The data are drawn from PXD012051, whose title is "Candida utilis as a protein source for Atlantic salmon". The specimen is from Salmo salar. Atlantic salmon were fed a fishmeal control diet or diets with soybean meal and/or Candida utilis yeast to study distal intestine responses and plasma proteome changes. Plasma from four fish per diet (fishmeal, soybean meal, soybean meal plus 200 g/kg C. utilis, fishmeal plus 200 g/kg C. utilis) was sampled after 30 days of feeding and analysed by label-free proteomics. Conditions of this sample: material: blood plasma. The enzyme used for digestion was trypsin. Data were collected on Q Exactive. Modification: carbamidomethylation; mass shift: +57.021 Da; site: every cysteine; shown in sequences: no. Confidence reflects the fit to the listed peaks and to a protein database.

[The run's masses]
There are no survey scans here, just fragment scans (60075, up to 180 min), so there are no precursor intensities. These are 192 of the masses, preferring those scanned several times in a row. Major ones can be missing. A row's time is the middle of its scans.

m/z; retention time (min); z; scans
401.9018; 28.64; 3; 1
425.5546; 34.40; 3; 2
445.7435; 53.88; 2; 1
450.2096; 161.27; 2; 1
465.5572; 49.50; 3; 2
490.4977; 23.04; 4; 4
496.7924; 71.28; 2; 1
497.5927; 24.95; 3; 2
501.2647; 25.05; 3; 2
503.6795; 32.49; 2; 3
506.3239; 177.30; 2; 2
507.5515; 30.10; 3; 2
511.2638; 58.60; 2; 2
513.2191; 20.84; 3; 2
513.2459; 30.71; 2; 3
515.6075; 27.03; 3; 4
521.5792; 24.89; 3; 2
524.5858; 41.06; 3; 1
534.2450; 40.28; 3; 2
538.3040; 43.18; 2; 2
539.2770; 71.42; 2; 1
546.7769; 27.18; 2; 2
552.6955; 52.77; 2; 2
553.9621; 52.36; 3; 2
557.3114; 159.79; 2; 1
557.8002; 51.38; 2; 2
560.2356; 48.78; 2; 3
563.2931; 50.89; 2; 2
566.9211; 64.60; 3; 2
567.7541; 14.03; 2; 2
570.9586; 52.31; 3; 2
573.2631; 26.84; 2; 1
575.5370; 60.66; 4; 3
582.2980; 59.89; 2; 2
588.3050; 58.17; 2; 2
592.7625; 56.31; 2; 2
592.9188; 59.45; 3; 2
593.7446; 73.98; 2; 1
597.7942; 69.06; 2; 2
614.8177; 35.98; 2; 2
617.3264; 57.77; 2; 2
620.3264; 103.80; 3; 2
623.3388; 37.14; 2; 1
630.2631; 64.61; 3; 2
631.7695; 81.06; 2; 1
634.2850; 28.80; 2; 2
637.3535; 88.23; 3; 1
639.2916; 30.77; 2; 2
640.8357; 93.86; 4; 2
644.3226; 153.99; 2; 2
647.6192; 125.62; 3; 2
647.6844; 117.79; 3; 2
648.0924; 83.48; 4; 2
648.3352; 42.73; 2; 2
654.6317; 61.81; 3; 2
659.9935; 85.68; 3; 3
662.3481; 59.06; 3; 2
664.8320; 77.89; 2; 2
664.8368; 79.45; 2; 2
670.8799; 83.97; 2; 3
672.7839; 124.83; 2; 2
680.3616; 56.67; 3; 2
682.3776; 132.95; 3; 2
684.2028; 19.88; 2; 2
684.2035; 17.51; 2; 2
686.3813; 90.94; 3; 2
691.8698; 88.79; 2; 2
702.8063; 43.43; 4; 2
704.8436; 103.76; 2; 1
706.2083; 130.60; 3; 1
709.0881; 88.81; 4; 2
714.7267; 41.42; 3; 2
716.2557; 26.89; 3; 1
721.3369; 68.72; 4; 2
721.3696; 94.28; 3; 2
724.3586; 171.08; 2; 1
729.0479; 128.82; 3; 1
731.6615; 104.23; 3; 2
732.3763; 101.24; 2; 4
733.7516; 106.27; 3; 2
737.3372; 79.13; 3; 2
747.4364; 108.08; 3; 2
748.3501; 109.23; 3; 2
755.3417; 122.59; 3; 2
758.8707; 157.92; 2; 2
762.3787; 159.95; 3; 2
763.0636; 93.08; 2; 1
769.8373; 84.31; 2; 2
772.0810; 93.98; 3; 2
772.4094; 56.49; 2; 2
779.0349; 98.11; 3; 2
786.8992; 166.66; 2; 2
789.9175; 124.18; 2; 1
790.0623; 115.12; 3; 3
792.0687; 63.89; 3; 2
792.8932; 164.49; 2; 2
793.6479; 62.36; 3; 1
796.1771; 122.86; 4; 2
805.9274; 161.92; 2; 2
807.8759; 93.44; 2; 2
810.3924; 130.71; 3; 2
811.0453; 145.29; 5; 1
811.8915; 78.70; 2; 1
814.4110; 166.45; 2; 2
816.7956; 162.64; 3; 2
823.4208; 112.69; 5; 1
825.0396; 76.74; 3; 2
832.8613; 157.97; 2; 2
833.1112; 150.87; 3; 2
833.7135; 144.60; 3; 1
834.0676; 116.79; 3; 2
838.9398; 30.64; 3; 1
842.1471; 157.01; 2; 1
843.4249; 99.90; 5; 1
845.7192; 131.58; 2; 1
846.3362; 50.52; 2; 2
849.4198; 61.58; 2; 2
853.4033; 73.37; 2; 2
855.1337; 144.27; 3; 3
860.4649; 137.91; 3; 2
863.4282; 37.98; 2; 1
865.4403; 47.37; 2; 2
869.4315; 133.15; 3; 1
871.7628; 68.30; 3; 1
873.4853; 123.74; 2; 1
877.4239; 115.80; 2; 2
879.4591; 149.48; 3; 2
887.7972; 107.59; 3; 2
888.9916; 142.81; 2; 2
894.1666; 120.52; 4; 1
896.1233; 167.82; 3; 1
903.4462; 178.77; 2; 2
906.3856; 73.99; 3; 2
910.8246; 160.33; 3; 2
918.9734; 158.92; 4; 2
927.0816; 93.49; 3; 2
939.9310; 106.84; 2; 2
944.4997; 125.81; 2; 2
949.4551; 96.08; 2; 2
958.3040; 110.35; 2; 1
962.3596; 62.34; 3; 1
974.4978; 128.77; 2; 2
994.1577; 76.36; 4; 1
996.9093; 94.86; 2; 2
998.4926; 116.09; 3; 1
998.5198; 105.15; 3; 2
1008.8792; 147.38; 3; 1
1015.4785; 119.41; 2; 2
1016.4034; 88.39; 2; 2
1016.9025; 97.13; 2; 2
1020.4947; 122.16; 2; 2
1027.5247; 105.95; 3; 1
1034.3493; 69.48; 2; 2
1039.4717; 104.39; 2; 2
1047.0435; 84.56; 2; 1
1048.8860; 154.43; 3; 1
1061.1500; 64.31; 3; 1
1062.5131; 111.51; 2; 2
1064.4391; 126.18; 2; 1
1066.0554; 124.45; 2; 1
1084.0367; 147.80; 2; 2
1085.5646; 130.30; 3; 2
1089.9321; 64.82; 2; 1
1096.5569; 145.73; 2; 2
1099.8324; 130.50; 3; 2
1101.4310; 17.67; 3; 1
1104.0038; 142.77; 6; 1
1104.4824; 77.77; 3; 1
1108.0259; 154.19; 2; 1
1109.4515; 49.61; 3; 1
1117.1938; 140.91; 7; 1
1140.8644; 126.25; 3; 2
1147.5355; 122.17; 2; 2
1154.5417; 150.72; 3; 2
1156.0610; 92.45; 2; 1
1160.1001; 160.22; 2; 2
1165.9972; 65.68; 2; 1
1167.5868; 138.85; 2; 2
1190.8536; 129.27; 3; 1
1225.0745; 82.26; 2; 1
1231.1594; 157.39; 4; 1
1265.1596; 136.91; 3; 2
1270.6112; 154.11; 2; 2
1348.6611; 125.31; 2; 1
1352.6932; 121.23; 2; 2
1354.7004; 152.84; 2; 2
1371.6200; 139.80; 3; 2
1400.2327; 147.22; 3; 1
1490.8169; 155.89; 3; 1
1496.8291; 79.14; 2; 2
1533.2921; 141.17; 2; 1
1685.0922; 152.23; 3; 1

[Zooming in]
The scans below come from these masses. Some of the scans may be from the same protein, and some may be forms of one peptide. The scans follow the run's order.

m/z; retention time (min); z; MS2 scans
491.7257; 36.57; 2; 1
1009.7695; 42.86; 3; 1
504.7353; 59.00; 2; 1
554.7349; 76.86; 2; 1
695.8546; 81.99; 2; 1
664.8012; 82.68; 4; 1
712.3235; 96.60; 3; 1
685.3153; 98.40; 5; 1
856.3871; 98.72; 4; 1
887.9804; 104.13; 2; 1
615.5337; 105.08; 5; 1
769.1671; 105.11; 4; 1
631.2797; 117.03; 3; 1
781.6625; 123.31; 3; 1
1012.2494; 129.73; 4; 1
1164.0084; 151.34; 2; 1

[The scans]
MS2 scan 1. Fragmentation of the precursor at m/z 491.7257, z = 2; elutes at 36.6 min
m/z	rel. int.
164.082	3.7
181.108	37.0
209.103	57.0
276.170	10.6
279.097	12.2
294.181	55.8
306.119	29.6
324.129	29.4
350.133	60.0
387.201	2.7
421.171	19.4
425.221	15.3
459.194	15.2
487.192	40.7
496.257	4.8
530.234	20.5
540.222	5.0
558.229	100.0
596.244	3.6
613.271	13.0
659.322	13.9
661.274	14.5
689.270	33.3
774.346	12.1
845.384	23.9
Candidate: HADYAMFK 0.99
Source protein: Fibrinogen gamma chain (fgg, A0A1S3RF10)
Labelled peaks:
ion	m/z
y(2) +FK	294.181
y(3) +M	425.221
y(4) +A	496.257
y(5) +Y	659.322
y(6) +D	774.346
y(7) +A	845.384
b(2) +HA	209.103
b(3) +D	324.129
b(4) +Y	487.192
b(5) +A	558.229
b(6) +M	689.270
y(2)-H2O	276.170
b(3)-H2O	306.119
b(5)-H2O	540.222
a(2)	181.108
a(4)	459.194
a(5)	530.234
a(6)	661.274
internal DY	279.097
internal ADY	350.133
internal ADYA	421.171

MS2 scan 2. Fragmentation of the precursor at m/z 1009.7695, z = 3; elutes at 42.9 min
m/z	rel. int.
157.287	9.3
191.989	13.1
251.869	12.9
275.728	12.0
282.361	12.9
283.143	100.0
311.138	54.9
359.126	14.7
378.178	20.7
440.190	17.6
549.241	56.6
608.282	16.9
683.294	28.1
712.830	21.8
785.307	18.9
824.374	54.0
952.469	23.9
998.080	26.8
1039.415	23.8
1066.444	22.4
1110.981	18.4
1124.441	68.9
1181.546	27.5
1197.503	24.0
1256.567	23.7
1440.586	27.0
Candidate: FYTSHNGMQFSTSDKDNDKFQGNCAK 0.90
Source protein: Fibrinogen gamma chain (fgg, A0A1S3RF10)
Labelled peaks:
ion	m/z
y(3) +CAK	378.178
y(5) +GN	549.241
y(7) +FQ	824.374
y(8) +K	952.469
y(10) +ND	1181.546
y(12)++ +KD	712.830
y(19)++	1110.981
b(2) +FY	311.138
b(9)	1066.444
a(2)	283.143
internal TSHN	440.190

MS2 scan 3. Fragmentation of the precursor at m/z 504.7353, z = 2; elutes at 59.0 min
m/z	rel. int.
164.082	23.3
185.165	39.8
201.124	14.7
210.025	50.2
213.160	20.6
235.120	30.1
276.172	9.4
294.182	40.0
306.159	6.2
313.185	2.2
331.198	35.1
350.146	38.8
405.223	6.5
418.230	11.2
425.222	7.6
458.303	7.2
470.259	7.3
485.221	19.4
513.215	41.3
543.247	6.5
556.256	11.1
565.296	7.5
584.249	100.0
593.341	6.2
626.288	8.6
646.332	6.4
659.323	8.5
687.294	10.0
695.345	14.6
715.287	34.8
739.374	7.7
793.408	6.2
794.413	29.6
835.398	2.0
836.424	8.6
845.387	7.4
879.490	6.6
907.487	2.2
Against scan 1, the neutral mass is about 26.02 Da heavier. Shared peaks include scan 1's y(2), y(3), y(5) and y(7). Moved by the same mass: that scan's b(2) to 235.120, b(3) to 350.146, b(4) to 513.215, b(5) to 584.249, b(6) to 715.287.
Candidate: (+26.02)-HADYAMFK 0.90
Source protein: Fibrinogen gamma chain (fgg, A0A1S3RF10)
Labelled peaks:
ion	m/z
y(2) +FK	294.182
y(3) +M	425.222
y(5) +YA	659.323
y(7) +AD	845.387
b(1) +(+26.02)-H	164.082
b(2) +A	235.120
b(3) +D	350.146
b(4) +Y	513.215
b(5) +A	584.249
b(6) +M	715.287
y(2)-H2O	276.172
a(5)	556.256
a(6)	687.294

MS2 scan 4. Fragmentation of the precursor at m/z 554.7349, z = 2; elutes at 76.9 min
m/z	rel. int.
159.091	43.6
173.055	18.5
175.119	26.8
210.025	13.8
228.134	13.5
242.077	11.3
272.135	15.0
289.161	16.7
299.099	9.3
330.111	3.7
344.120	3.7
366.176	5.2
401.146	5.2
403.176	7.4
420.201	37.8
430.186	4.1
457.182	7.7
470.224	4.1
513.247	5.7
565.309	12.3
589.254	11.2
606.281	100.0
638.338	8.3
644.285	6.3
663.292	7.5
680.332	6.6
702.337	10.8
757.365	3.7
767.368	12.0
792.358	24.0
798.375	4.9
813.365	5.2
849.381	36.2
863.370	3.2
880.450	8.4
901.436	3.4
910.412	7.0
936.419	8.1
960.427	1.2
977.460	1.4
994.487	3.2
Candidate: DGSGWWMNR 0.99
Source protein: Fibrinogen gamma chain (fgg, A0A1S3RF10)
Labelled peaks:
ion	m/z
y(1) +R	175.119
y(2) +N	289.161
y(3) +M	420.201
y(4) +W	606.281
y(5) +W	792.358
y(6) +G	849.381
y(7) +S	936.419
b(2) +DG	173.055
y(2)-NH3	272.135
y(3)-NH3	403.176
y(4)-NH3	589.254
b(3)-H2O	242.077
b(4)-H2O	299.099
internal GWW	430.186
immonium W	159.091

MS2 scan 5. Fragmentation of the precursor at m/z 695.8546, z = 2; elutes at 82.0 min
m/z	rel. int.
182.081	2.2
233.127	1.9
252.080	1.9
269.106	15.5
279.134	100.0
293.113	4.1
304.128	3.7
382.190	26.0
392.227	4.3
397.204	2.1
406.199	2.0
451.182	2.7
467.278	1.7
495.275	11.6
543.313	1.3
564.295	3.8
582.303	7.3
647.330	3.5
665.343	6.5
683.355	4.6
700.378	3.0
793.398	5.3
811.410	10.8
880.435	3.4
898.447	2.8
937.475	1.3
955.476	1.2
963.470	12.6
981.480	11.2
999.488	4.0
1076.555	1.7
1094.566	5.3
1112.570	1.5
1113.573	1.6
Candidate: MHLLSTQSTIPY 0.99
Source protein: Fibrinogen gamma chain (fgg, A0A1S3RF10)
Labelled peaks:
ion	m/z
y(1) +Y	182.081
y(2) +P	279.134
b(2) +MH	269.106
b(3) +L	382.190
b(4) +L	495.275
b(5) +S	582.303
b(6) +T	683.355
b(7) +Q	811.410
b(8) +S	898.447
b(9) +T	999.488
b(10) +I	1112.570
b(5)-H2O	564.295
b(6)-H2O	665.343
b(7)-H2O	793.398
b(7)-H2O++	397.204
b(8)-H2O	880.435
b(9)-H2O	981.480
b(10)-H2O	1094.566
a(4)	467.278
b(10) M+1	1113.573

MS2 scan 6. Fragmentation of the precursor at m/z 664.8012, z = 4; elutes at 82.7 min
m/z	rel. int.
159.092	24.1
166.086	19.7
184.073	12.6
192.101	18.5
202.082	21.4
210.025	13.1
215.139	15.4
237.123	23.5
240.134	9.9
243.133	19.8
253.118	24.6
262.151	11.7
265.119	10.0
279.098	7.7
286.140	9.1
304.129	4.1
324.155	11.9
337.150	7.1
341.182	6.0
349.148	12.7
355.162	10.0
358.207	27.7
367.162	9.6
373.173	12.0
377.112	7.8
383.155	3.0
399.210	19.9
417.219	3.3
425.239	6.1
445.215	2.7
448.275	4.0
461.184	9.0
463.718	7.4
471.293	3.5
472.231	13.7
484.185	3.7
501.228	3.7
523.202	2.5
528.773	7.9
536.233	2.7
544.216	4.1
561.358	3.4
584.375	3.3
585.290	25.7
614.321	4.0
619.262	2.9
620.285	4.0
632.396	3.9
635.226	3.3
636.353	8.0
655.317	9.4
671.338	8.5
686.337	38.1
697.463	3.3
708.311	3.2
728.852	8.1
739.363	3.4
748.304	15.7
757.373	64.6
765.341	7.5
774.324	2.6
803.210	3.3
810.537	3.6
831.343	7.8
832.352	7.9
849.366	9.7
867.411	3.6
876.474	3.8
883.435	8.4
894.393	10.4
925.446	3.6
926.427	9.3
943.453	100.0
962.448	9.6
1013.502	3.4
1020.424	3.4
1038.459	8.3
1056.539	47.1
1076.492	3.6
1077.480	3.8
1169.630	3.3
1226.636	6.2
Candidate: YTEKDAGESGYDNGIIWATWHSR 0.90
Source protein: Fibrinogen gamma chain (fgg, A0A1S3RF10)
Labelled peaks:
ion	m/z
y(2) +SR	262.151
y(3) +H	399.210
y(4) +W	585.290
y(5) +T	686.337
y(6) +A	757.373
y(7) +W	943.453
y(7)++	472.231
y(8) +I	1056.539
y(8)++	528.773
y(9) +I	1169.630
y(10) +G	1226.636
b(2) +YT	265.119
b(7)	765.341
b(8) +E	894.393
y(6)-H2O	739.363
y(7)-H2O	925.446
y(7)-NH3	926.427
y(7)-NH3++	463.718
b(4)-NH3++	253.118
b(10)-H2O	1020.424
a(2)	237.123
internal YD	279.098
internal EKD-H2O	355.162
internal EKD	373.173
immonium W	159.092

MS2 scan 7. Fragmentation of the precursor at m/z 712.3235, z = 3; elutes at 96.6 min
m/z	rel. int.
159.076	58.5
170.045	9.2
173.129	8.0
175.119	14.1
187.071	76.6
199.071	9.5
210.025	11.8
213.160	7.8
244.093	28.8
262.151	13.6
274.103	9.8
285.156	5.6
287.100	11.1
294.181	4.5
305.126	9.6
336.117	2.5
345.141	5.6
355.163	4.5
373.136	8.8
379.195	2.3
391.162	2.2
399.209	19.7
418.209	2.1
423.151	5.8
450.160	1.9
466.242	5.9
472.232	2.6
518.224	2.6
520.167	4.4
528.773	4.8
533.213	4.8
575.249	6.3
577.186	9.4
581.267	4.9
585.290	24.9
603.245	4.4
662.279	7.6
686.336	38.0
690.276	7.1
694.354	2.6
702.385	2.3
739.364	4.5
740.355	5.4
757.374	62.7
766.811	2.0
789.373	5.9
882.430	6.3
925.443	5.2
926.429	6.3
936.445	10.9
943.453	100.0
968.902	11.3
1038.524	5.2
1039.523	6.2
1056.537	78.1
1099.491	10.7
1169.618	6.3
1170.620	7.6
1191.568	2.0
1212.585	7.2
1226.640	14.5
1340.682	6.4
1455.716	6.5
Relative to scan 6, the neutral mass is about 521.23 Da lighter. Recurring here: scan 6's y(5), y(6), y(7), y(7)++, y(8), y(8)++, y(9) and y(10).
Candidate: DAGESGYDNGIIWATWHSR 0.99
Source protein: Fibrinogen gamma chain (fgg, A0A1S3RF10)
Labelled peaks:
ion	m/z
y(1) +R	175.119
y(2) +S	262.151
y(3) +H	399.209
y(4) +W	585.290
y(5) +T	686.336
y(6) +A	757.374
y(6)++	379.195
y(7) +W	943.453
y(7)++	472.232
y(8) +I	1056.537
y(8)++	528.773
y(9) +I	1169.618
y(10) +G	1226.640
y(11) +N	1340.682
y(12) +D	1455.716
b(2) +DA	187.071
b(3) +G	244.093
b(4) +E	373.136
y(6)-H2O	739.364
y(7)-H2O	925.443
y(7)-NH3	926.429
y(8)-H2O	1038.524
a(2)	159.076
a(4)	345.141
internal GES	274.103
internal NGI	285.156
internal DNG	287.100
internal GYD	336.117
internal SGYD	423.151
internal GYDN	450.160
y(8)-H2O M+1	1039.523
y(9) M+1	1170.620

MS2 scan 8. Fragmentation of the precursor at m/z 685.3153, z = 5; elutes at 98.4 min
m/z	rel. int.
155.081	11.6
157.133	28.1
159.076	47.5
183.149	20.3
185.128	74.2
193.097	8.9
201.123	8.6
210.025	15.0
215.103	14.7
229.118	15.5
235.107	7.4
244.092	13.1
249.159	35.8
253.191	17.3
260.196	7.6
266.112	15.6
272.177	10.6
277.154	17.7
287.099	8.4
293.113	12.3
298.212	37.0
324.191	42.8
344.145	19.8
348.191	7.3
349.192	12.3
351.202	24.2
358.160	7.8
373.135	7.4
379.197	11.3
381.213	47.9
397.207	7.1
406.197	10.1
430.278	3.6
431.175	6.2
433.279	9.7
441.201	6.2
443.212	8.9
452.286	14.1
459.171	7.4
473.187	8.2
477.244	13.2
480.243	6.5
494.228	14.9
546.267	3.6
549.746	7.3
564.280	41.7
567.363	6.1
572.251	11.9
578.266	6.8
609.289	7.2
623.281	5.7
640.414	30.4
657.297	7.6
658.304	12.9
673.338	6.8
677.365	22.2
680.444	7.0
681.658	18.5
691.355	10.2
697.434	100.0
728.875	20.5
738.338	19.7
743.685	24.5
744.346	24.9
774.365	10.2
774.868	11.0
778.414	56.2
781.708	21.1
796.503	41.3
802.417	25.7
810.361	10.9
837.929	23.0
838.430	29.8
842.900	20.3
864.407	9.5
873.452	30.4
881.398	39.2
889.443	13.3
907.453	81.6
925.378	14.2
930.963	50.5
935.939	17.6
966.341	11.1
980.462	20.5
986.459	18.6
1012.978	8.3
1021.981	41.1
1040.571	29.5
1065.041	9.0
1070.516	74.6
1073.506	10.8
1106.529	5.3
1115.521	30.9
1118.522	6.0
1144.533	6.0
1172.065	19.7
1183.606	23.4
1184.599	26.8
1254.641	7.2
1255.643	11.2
Candidate: DAGESGYDNGIIWATWHSRWYSMKETTMK isolated at M+2 0.85; or anything else 0.15
Source protein: Fibrinogen gamma chain (fgg, A0A1S3RF10)
Labelled peaks:
ion	m/z
y(3) +TMK	379.197
y(4) +T	480.243
y(5) +E	609.289
y(9)	1118.522
y(12)++ +SRW	774.365
y(13)++ +H	842.900
y(14)++ +W	935.939
y(15)++ +T	986.459
y(16)++ +A	1021.981
y(16)+++	681.658
y(17)+++ +W	743.685
b(3) +DAG	244.092
b(4) +E	373.135
b(10)	966.341
y(16)-H2O++	1012.978
a(2)	159.076
y(12)++ M+1	774.868

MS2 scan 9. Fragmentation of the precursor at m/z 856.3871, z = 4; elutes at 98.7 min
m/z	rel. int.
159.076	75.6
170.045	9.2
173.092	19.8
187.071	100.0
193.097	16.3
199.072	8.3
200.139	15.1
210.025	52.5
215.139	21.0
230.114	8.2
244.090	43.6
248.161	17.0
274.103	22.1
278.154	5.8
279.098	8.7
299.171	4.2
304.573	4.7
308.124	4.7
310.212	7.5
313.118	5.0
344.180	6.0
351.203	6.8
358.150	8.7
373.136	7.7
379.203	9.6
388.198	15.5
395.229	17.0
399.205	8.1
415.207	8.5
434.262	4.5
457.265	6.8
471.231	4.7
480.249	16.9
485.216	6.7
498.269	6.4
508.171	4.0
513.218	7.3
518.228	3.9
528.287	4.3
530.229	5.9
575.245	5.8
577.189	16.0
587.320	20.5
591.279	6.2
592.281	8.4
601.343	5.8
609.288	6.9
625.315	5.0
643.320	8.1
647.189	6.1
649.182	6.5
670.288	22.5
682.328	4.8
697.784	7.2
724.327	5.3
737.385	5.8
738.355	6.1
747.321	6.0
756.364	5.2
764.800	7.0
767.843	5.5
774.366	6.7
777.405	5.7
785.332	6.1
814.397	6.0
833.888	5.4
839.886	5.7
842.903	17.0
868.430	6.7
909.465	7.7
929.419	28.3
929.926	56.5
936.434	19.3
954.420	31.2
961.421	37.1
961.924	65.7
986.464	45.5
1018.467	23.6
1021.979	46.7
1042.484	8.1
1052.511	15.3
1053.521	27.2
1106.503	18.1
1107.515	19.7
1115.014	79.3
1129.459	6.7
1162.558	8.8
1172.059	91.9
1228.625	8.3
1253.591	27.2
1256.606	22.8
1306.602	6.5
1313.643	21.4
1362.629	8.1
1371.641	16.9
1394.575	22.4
Candidate: DAGESGYDN(+0.98)GIIWATWHSRWYSMKETTMK isolated at M+1 0.85; or anything else 0.15
Source protein: Fibrinogen gamma chain (fgg, A0A1S3RF10)
Labelled peaks:
ion	m/z
y(2) +MK	278.154
y(3) +T	379.203
y(4) +T	480.249
y(5) +E	609.288
y(6) +K	737.385
y(7) +M	868.430
y(12)++	774.366
y(13)++ +H	842.903
y(15)++ +TW	986.464
y(16)++ +A	1021.979
y(17)++ +W	1115.014
y(20)++ +GII	1256.606
y(22)++ +DN(+0.98)	1371.641
b(2) +DA	187.071
b(3) +G	244.090
b(4) +E	373.136
y(5)-H2O	591.279
y(13)-H2O++	833.888
y(17)-NH3++	1106.503
y(18)-H2O++	1162.558
y(22)-H2O++	1362.629
a(2)	159.076
internal GES	274.103
internal SGY	308.124
y(5)-H2O M+1	592.281

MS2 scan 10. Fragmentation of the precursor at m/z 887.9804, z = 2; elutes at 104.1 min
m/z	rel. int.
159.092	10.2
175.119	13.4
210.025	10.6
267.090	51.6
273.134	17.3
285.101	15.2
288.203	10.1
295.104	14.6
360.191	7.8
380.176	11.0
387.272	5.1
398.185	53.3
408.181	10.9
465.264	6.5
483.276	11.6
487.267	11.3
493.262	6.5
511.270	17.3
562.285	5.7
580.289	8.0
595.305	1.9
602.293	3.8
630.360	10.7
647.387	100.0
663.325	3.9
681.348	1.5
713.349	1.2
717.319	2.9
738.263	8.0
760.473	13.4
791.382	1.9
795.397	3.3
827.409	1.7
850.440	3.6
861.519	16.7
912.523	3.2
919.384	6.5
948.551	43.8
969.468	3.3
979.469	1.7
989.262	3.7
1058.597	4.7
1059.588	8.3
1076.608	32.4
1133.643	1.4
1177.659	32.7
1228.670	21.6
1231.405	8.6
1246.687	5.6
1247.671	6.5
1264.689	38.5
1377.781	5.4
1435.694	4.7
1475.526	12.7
Candidate: M(+15.99)HLLSTQSTIPYVLR 0.99
Source protein: Fibrinogen gamma chain (fgg, A0A1S3RF10)
Labelled peaks:
ion	m/z
y(1) +R	175.119
y(2) +L	288.203
y(3) +V	387.272
y(5) +PY	647.387
y(6) +I	760.473
y(7) +T	861.519
y(8) +S	948.551
y(9) +Q	1076.608
y(10) +T	1177.659
y(11) +S	1264.689
y(12) +L	1377.781
b(2) +M(+15.99)H	285.101
b(3) +L	398.185
b(4) +L	511.270
b(7) +STQ	827.409
y(5)-NH3	630.360
y(9)-H2O	1058.597
y(9)-NH3	1059.588
y(11)-H2O	1246.687
y(11)-NH3	1247.671
b(2)-H2O	267.090
b(3)-H2O	380.176
b(4)-H2O	493.262
b(5)-H2O	580.289
b(8)-CH4SO	850.440
a(4)	483.276
internal PYV	360.191

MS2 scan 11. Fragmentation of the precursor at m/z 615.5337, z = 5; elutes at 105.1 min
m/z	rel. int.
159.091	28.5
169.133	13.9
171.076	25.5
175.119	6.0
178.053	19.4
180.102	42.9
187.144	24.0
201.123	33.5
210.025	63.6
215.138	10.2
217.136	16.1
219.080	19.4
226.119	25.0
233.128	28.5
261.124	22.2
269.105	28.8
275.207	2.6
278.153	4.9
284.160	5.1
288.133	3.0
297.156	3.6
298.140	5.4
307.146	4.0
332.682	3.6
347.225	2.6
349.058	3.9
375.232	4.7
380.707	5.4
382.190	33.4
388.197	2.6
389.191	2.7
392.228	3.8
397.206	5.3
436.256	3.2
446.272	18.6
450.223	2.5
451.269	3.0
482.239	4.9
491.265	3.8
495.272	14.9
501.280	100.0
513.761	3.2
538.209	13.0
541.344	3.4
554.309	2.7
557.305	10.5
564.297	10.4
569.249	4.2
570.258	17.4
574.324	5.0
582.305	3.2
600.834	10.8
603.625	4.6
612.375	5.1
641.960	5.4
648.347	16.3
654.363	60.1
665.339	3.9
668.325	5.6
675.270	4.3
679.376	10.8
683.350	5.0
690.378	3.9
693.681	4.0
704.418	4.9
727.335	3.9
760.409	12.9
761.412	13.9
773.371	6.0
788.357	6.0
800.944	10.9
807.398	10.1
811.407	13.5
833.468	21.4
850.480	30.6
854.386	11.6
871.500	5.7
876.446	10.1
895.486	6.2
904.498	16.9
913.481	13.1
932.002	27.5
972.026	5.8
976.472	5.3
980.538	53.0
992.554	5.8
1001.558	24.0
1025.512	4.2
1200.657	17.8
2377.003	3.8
Candidate: MHLLSTQSTIPYVLRIELTDWQGNKK isolated at M+2 0.99
Source protein: Fibrinogen gamma chain (fgg, A0A1S3RF10)
Labelled peaks:
ion	m/z
y(2) +KK	275.207
y(4) +GN	446.272
y(5) +Q	574.324
y(6) +W	760.409
y(6)++	380.707
y(8) +TD	976.472
y(13)++	800.944
y(14)++ +V	850.480
y(15)++ +Y	932.002
y(16)++ +P	980.538
b(2) +MH	269.105
b(3) +L	382.190
b(4) +L	495.272
b(5) +S	582.305
b(6) +T	683.350
b(7) +Q	811.407
y(5)-NH3	557.305
y(16)-NH3++	972.026
b(5)-H2O	564.297
b(6)-H2O	665.339
b(7)-H2O++	397.206
a(5)	554.309
immonium W	159.091
y(6) M+1	761.412

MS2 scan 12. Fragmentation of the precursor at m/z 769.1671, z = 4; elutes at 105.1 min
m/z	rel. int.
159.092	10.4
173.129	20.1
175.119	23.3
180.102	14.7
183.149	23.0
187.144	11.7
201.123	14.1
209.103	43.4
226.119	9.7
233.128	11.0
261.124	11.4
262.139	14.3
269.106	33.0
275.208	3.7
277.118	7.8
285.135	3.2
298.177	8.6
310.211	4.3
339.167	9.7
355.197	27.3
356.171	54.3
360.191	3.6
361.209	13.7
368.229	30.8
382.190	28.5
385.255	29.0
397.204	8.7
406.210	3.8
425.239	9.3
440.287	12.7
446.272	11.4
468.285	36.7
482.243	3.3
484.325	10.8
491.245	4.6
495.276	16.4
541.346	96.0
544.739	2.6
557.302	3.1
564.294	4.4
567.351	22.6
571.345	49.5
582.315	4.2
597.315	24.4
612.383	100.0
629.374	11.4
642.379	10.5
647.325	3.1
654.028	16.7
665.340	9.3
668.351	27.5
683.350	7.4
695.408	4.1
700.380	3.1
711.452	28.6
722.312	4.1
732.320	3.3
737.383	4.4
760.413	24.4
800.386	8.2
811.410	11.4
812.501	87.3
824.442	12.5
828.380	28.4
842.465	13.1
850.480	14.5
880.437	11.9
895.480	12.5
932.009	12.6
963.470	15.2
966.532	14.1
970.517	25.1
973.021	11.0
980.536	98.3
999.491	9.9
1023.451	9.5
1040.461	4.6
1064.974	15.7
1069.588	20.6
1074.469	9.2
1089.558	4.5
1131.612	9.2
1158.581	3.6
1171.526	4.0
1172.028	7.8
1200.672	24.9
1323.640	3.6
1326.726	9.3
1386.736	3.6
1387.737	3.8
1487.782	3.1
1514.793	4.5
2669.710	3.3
Candidate: MHLLSTQSTIPYVLRIELTDWQGNKK isolated at M+2 0.99
Source protein: Fibrinogen gamma chain (fgg, A0A1S3RF10)
Labelled peaks:
ion	m/z
y(2) +KK	275.208
y(4) +GN	446.272
y(6) +WQ	760.413
y(9) +LTD	1089.558
y(12) +RIE	1487.782
y(14)++ +VL	850.480
y(15)++ +Y	932.009
y(16)++ +P	980.536
y(16)+++	654.028
b(2) +MH	269.106
b(3) +L	382.190
b(4) +L	495.276
b(5) +S	582.315
b(6) +T	683.350
b(7) +Q	811.410
b(7)++	406.210
b(9) +ST	999.491
y(5)-NH3	557.302
b(5)-H2O	564.294
b(6)-H2O	665.340
b(7)-H2O++	397.204
b(8)-H2O	880.437
b(9)-H2O++	491.245
internal PYV	360.191
internal PYVLR	629.374
immonium W	159.092

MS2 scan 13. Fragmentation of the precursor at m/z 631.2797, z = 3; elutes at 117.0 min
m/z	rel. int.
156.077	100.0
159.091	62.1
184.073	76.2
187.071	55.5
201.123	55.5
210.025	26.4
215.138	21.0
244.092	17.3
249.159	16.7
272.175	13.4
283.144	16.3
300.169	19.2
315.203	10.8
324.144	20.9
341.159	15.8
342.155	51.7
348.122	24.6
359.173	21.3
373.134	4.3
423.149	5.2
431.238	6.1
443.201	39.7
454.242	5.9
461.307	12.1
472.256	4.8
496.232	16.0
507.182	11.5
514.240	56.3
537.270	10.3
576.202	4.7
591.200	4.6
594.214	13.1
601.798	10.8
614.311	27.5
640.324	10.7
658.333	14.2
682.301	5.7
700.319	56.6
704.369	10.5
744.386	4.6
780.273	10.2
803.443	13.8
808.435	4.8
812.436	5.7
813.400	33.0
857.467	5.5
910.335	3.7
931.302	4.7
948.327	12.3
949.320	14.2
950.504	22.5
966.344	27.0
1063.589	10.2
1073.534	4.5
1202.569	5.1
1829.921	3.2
Against scan 7, the neutral mass is about 243.13 Da lighter. The peaks in common include scan 7's b(2), b(3) and b(4). Shifted by that mass: that scan's y(3) to 156.077 (y(1) here), y(4) to 342.155 (y(2) here), y(5) to 443.201 (y(3) here), y(6) to 514.240 (y(4) here), y(7) to 700.319 (y(5) here).
Candidate: DAGESGYDNGIIWATWH 0.99
Source protein: Fibrinogen gamma chain (fgg, A0A1S3RF10)
Labelled peaks:
ion	m/z
y(1) +H	156.077
y(2) +W	342.155
y(3) +T	443.201
y(4) +A	514.240
y(5) +W	700.319
y(6) +I	813.400
b(2) +DA	187.071
b(3) +G	244.092
b(4) +E	373.134
b(10)	966.344
y(2)-H2O	324.144
y(4)-H2O	496.232
y(5)-H2O	682.301
b(10)-H2O	948.327
b(10)-NH3	949.320
internal IW-CO	272.175
internal IW	300.169
internal WAT-H2O	341.159
internal WAT	359.173
internal SGYD	423.149
internal IWAT	472.256
immonium W	159.091

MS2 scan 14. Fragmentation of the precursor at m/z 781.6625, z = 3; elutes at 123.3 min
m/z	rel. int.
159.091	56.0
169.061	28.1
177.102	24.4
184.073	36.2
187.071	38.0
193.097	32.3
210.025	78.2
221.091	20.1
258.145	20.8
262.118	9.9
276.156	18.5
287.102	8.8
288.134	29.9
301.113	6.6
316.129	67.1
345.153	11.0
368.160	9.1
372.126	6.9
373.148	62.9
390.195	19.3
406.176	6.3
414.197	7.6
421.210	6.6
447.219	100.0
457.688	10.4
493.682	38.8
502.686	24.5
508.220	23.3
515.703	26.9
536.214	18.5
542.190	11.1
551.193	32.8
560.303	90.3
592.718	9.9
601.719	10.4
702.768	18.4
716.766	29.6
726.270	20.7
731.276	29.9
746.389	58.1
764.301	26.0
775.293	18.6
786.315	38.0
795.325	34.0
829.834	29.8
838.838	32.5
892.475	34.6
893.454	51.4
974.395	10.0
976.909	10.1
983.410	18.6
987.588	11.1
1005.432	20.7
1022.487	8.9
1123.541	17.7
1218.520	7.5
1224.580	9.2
Candidate: EGFGYLSPDDTTEFWLGNEK plus a calcium ion in place of two protons (+37.947 Da), site not determined 0.90
Source protein: Fibrinogen gamma chain (fgg, A0A1S3RF10)
Labelled peaks:
ion	m/z
y(2) +EK	276.156
y(3) +N	390.195
y(4) +G	447.219
y(5) +L	560.303
y(6) +W	746.389
y(7) +F	893.454
y(8) +E	1022.487
y(9) +T	1123.541
y(10) +T	1224.580
y(13)++ +PD(+37.95)D	795.325
y(14)++ +S	838.838
y(16)++ +YL	976.909
y(17)++ +G	1005.432
b(2) +EG	187.071
y(2)-H2O	258.145
y(13)-H2O++	786.315
y(14)-H2O++	829.834
b(2)-H2O	169.061
b(3)-H2O	316.129
b(4)-H2O	373.148
b(5)-H2O	536.214
internal GY-CO	193.097
internal GY	221.091
internal GFG	262.118
internal GNE	301.113
internal FGY	368.160
internal LGNE	414.197
internal GYLS	421.210
immonium W	159.091

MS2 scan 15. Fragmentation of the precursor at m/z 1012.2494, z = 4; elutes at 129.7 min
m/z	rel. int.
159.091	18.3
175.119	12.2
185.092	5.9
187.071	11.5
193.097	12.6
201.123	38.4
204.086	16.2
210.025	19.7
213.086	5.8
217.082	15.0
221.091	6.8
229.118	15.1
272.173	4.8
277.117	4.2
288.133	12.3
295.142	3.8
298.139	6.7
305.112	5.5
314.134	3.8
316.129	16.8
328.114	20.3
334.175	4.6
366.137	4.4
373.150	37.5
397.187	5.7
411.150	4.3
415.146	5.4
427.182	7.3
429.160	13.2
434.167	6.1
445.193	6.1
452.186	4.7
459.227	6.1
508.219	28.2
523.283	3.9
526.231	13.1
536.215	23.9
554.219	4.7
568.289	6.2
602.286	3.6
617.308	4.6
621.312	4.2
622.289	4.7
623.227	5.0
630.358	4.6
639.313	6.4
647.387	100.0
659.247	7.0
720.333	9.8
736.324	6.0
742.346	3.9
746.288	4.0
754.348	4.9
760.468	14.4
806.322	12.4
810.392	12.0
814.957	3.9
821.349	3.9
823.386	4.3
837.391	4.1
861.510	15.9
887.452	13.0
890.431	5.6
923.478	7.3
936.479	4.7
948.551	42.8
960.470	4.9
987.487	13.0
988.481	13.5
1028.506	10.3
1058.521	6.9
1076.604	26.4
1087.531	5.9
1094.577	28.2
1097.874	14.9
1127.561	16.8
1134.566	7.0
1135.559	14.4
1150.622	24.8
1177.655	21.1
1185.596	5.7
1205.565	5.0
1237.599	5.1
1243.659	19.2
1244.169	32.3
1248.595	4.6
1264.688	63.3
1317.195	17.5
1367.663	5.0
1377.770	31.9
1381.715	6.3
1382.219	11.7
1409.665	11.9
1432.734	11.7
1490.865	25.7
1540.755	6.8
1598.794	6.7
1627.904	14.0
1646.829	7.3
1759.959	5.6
Candidate: EGFGYLSPDDTTEFWLGNEKMHLLSTQSTIPYVLR isolated at M+1 0.98
Source protein: Fibrinogen gamma chain (fgg, A0A1S3RF10)
Labelled peaks:
ion	m/z
y(1) +R	175.119
y(5)	647.387
y(6) +I	760.468
y(7) +T	861.510
y(8) +S	948.551
y(9) +Q	1076.604
y(10) +T	1177.655
y(11) +S	1264.688
y(12) +L	1377.770
y(13) +L	1490.865
y(14) +H	1627.904
y(20)++	1150.622
y(21)++ +W	1243.659
y(22)++ +F	1317.195
y(23)++ +E	1381.715
y(28)+++	1097.874
b(2) +EG	187.071
b(5) +FGY	554.219
b(7) +LS	754.348
y(5)-NH3	630.358
b(3)-H2O	316.129
b(4)-H2O	373.150
b(5)-H2O	536.215
b(7)-H2O	736.324
a(5)	526.231
internal SP	185.092
internal GY-CO	193.097
internal LS	201.123
internal PD	213.086
internal DT	217.082
internal GY	221.091
internal EF	277.117
internal PDD	328.114
internal GYL	334.175
internal SPDD	415.146
internal PDDT	429.160
internal PDDTTE	659.247
immonium W	159.091
y(21)++ M+1	1244.169
y(23)++ M+1	1382.219

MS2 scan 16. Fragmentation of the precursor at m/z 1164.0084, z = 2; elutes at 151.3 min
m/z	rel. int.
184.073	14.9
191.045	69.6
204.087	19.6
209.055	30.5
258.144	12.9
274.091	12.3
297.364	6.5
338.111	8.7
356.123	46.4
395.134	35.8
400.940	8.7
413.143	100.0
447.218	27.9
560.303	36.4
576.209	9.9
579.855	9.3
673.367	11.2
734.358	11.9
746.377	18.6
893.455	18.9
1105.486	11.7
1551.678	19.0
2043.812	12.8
Candidate: EGFGYLSPDDTTEFWLGNEK with a sodium ion in place of a proton (+21.982 Da) (unlocalised) 0.40; or anything else 0.60
Source protein: Fibrinogen gamma chain (fgg, A0A1S3RF10), if the peptide is right
Labelled peaks:
ion	m/z
y(4)	447.218
y(5) +L	560.303
y(6) +W	746.377
y(7) +F	893.455
y(13)	1551.678
b(2) +E(+21.98)G	209.055
b(3) +F	356.123
b(4) +G	413.143
b(5) +Y	576.209
y(2)-H2O	258.144
b(2)-H2O	191.045
b(3)-H2O	338.111
b(4)-H2O	395.134

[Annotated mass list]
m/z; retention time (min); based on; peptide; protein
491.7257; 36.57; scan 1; HADYAMFK; fgg
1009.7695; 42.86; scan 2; FYTSHNGMQFSTSDKDNDKFQGNCAK; fgg
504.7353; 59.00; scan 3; (+26.02)-HADYAMFK; fgg
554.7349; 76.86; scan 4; DGSGWWMNR; fgg
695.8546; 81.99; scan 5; MHLLSTQSTIPY; fgg
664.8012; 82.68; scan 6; YTEKDAGESGYDNGIIWATWHSR; fgg
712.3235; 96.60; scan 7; DAGESGYDNGIIWATWHSR; fgg
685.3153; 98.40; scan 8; DAGESGYDNGIIWATWHSRWYSMKETTMK isolated at M+2; fgg
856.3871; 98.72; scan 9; DAGESGYDN(+0.98)GIIWATWHSRWYSMKETTMK isolated at M+1; fgg
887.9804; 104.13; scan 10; M(+15.99)HLLSTQSTIPYVLR; fgg
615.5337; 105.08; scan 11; MHLLSTQSTIPYVLRIELTDWQGNKK isolated at M+2; fgg
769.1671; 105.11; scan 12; MHLLSTQSTIPYVLRIELTDWQGNKK isolated at M+2; fgg
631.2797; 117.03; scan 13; DAGESGYDNGIIWATWH; fgg
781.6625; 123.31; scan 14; EGFGYLSPDDTTEFWLGNEK with a calcium ion in place of two protons (+37.947 Da); the site is not settled; fgg
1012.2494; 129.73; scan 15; EGFGYLSPDDTTEFWLGNEKMHLLSTQSTIPYVLR isolated at M+1; fgg
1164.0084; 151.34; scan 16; EGFGYLSPDDTTEFWLGNEK + a sodium ion in place of a proton (+21.982 Da) (site open) (only a guess); fgg, if the peptide is right

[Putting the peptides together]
- Scans 1, 2, 3, 4, 5, 6, 7, 8, 9, 10, 11, 12, 13, 14 and 15: 12 peptides of Fibrinogen gamma chain (fgg, A0A1S3RF10). These scans cover residues 232-285, 322-347, 349-357 and 373-405 of its 429 residues. Scan 16 may belong here too.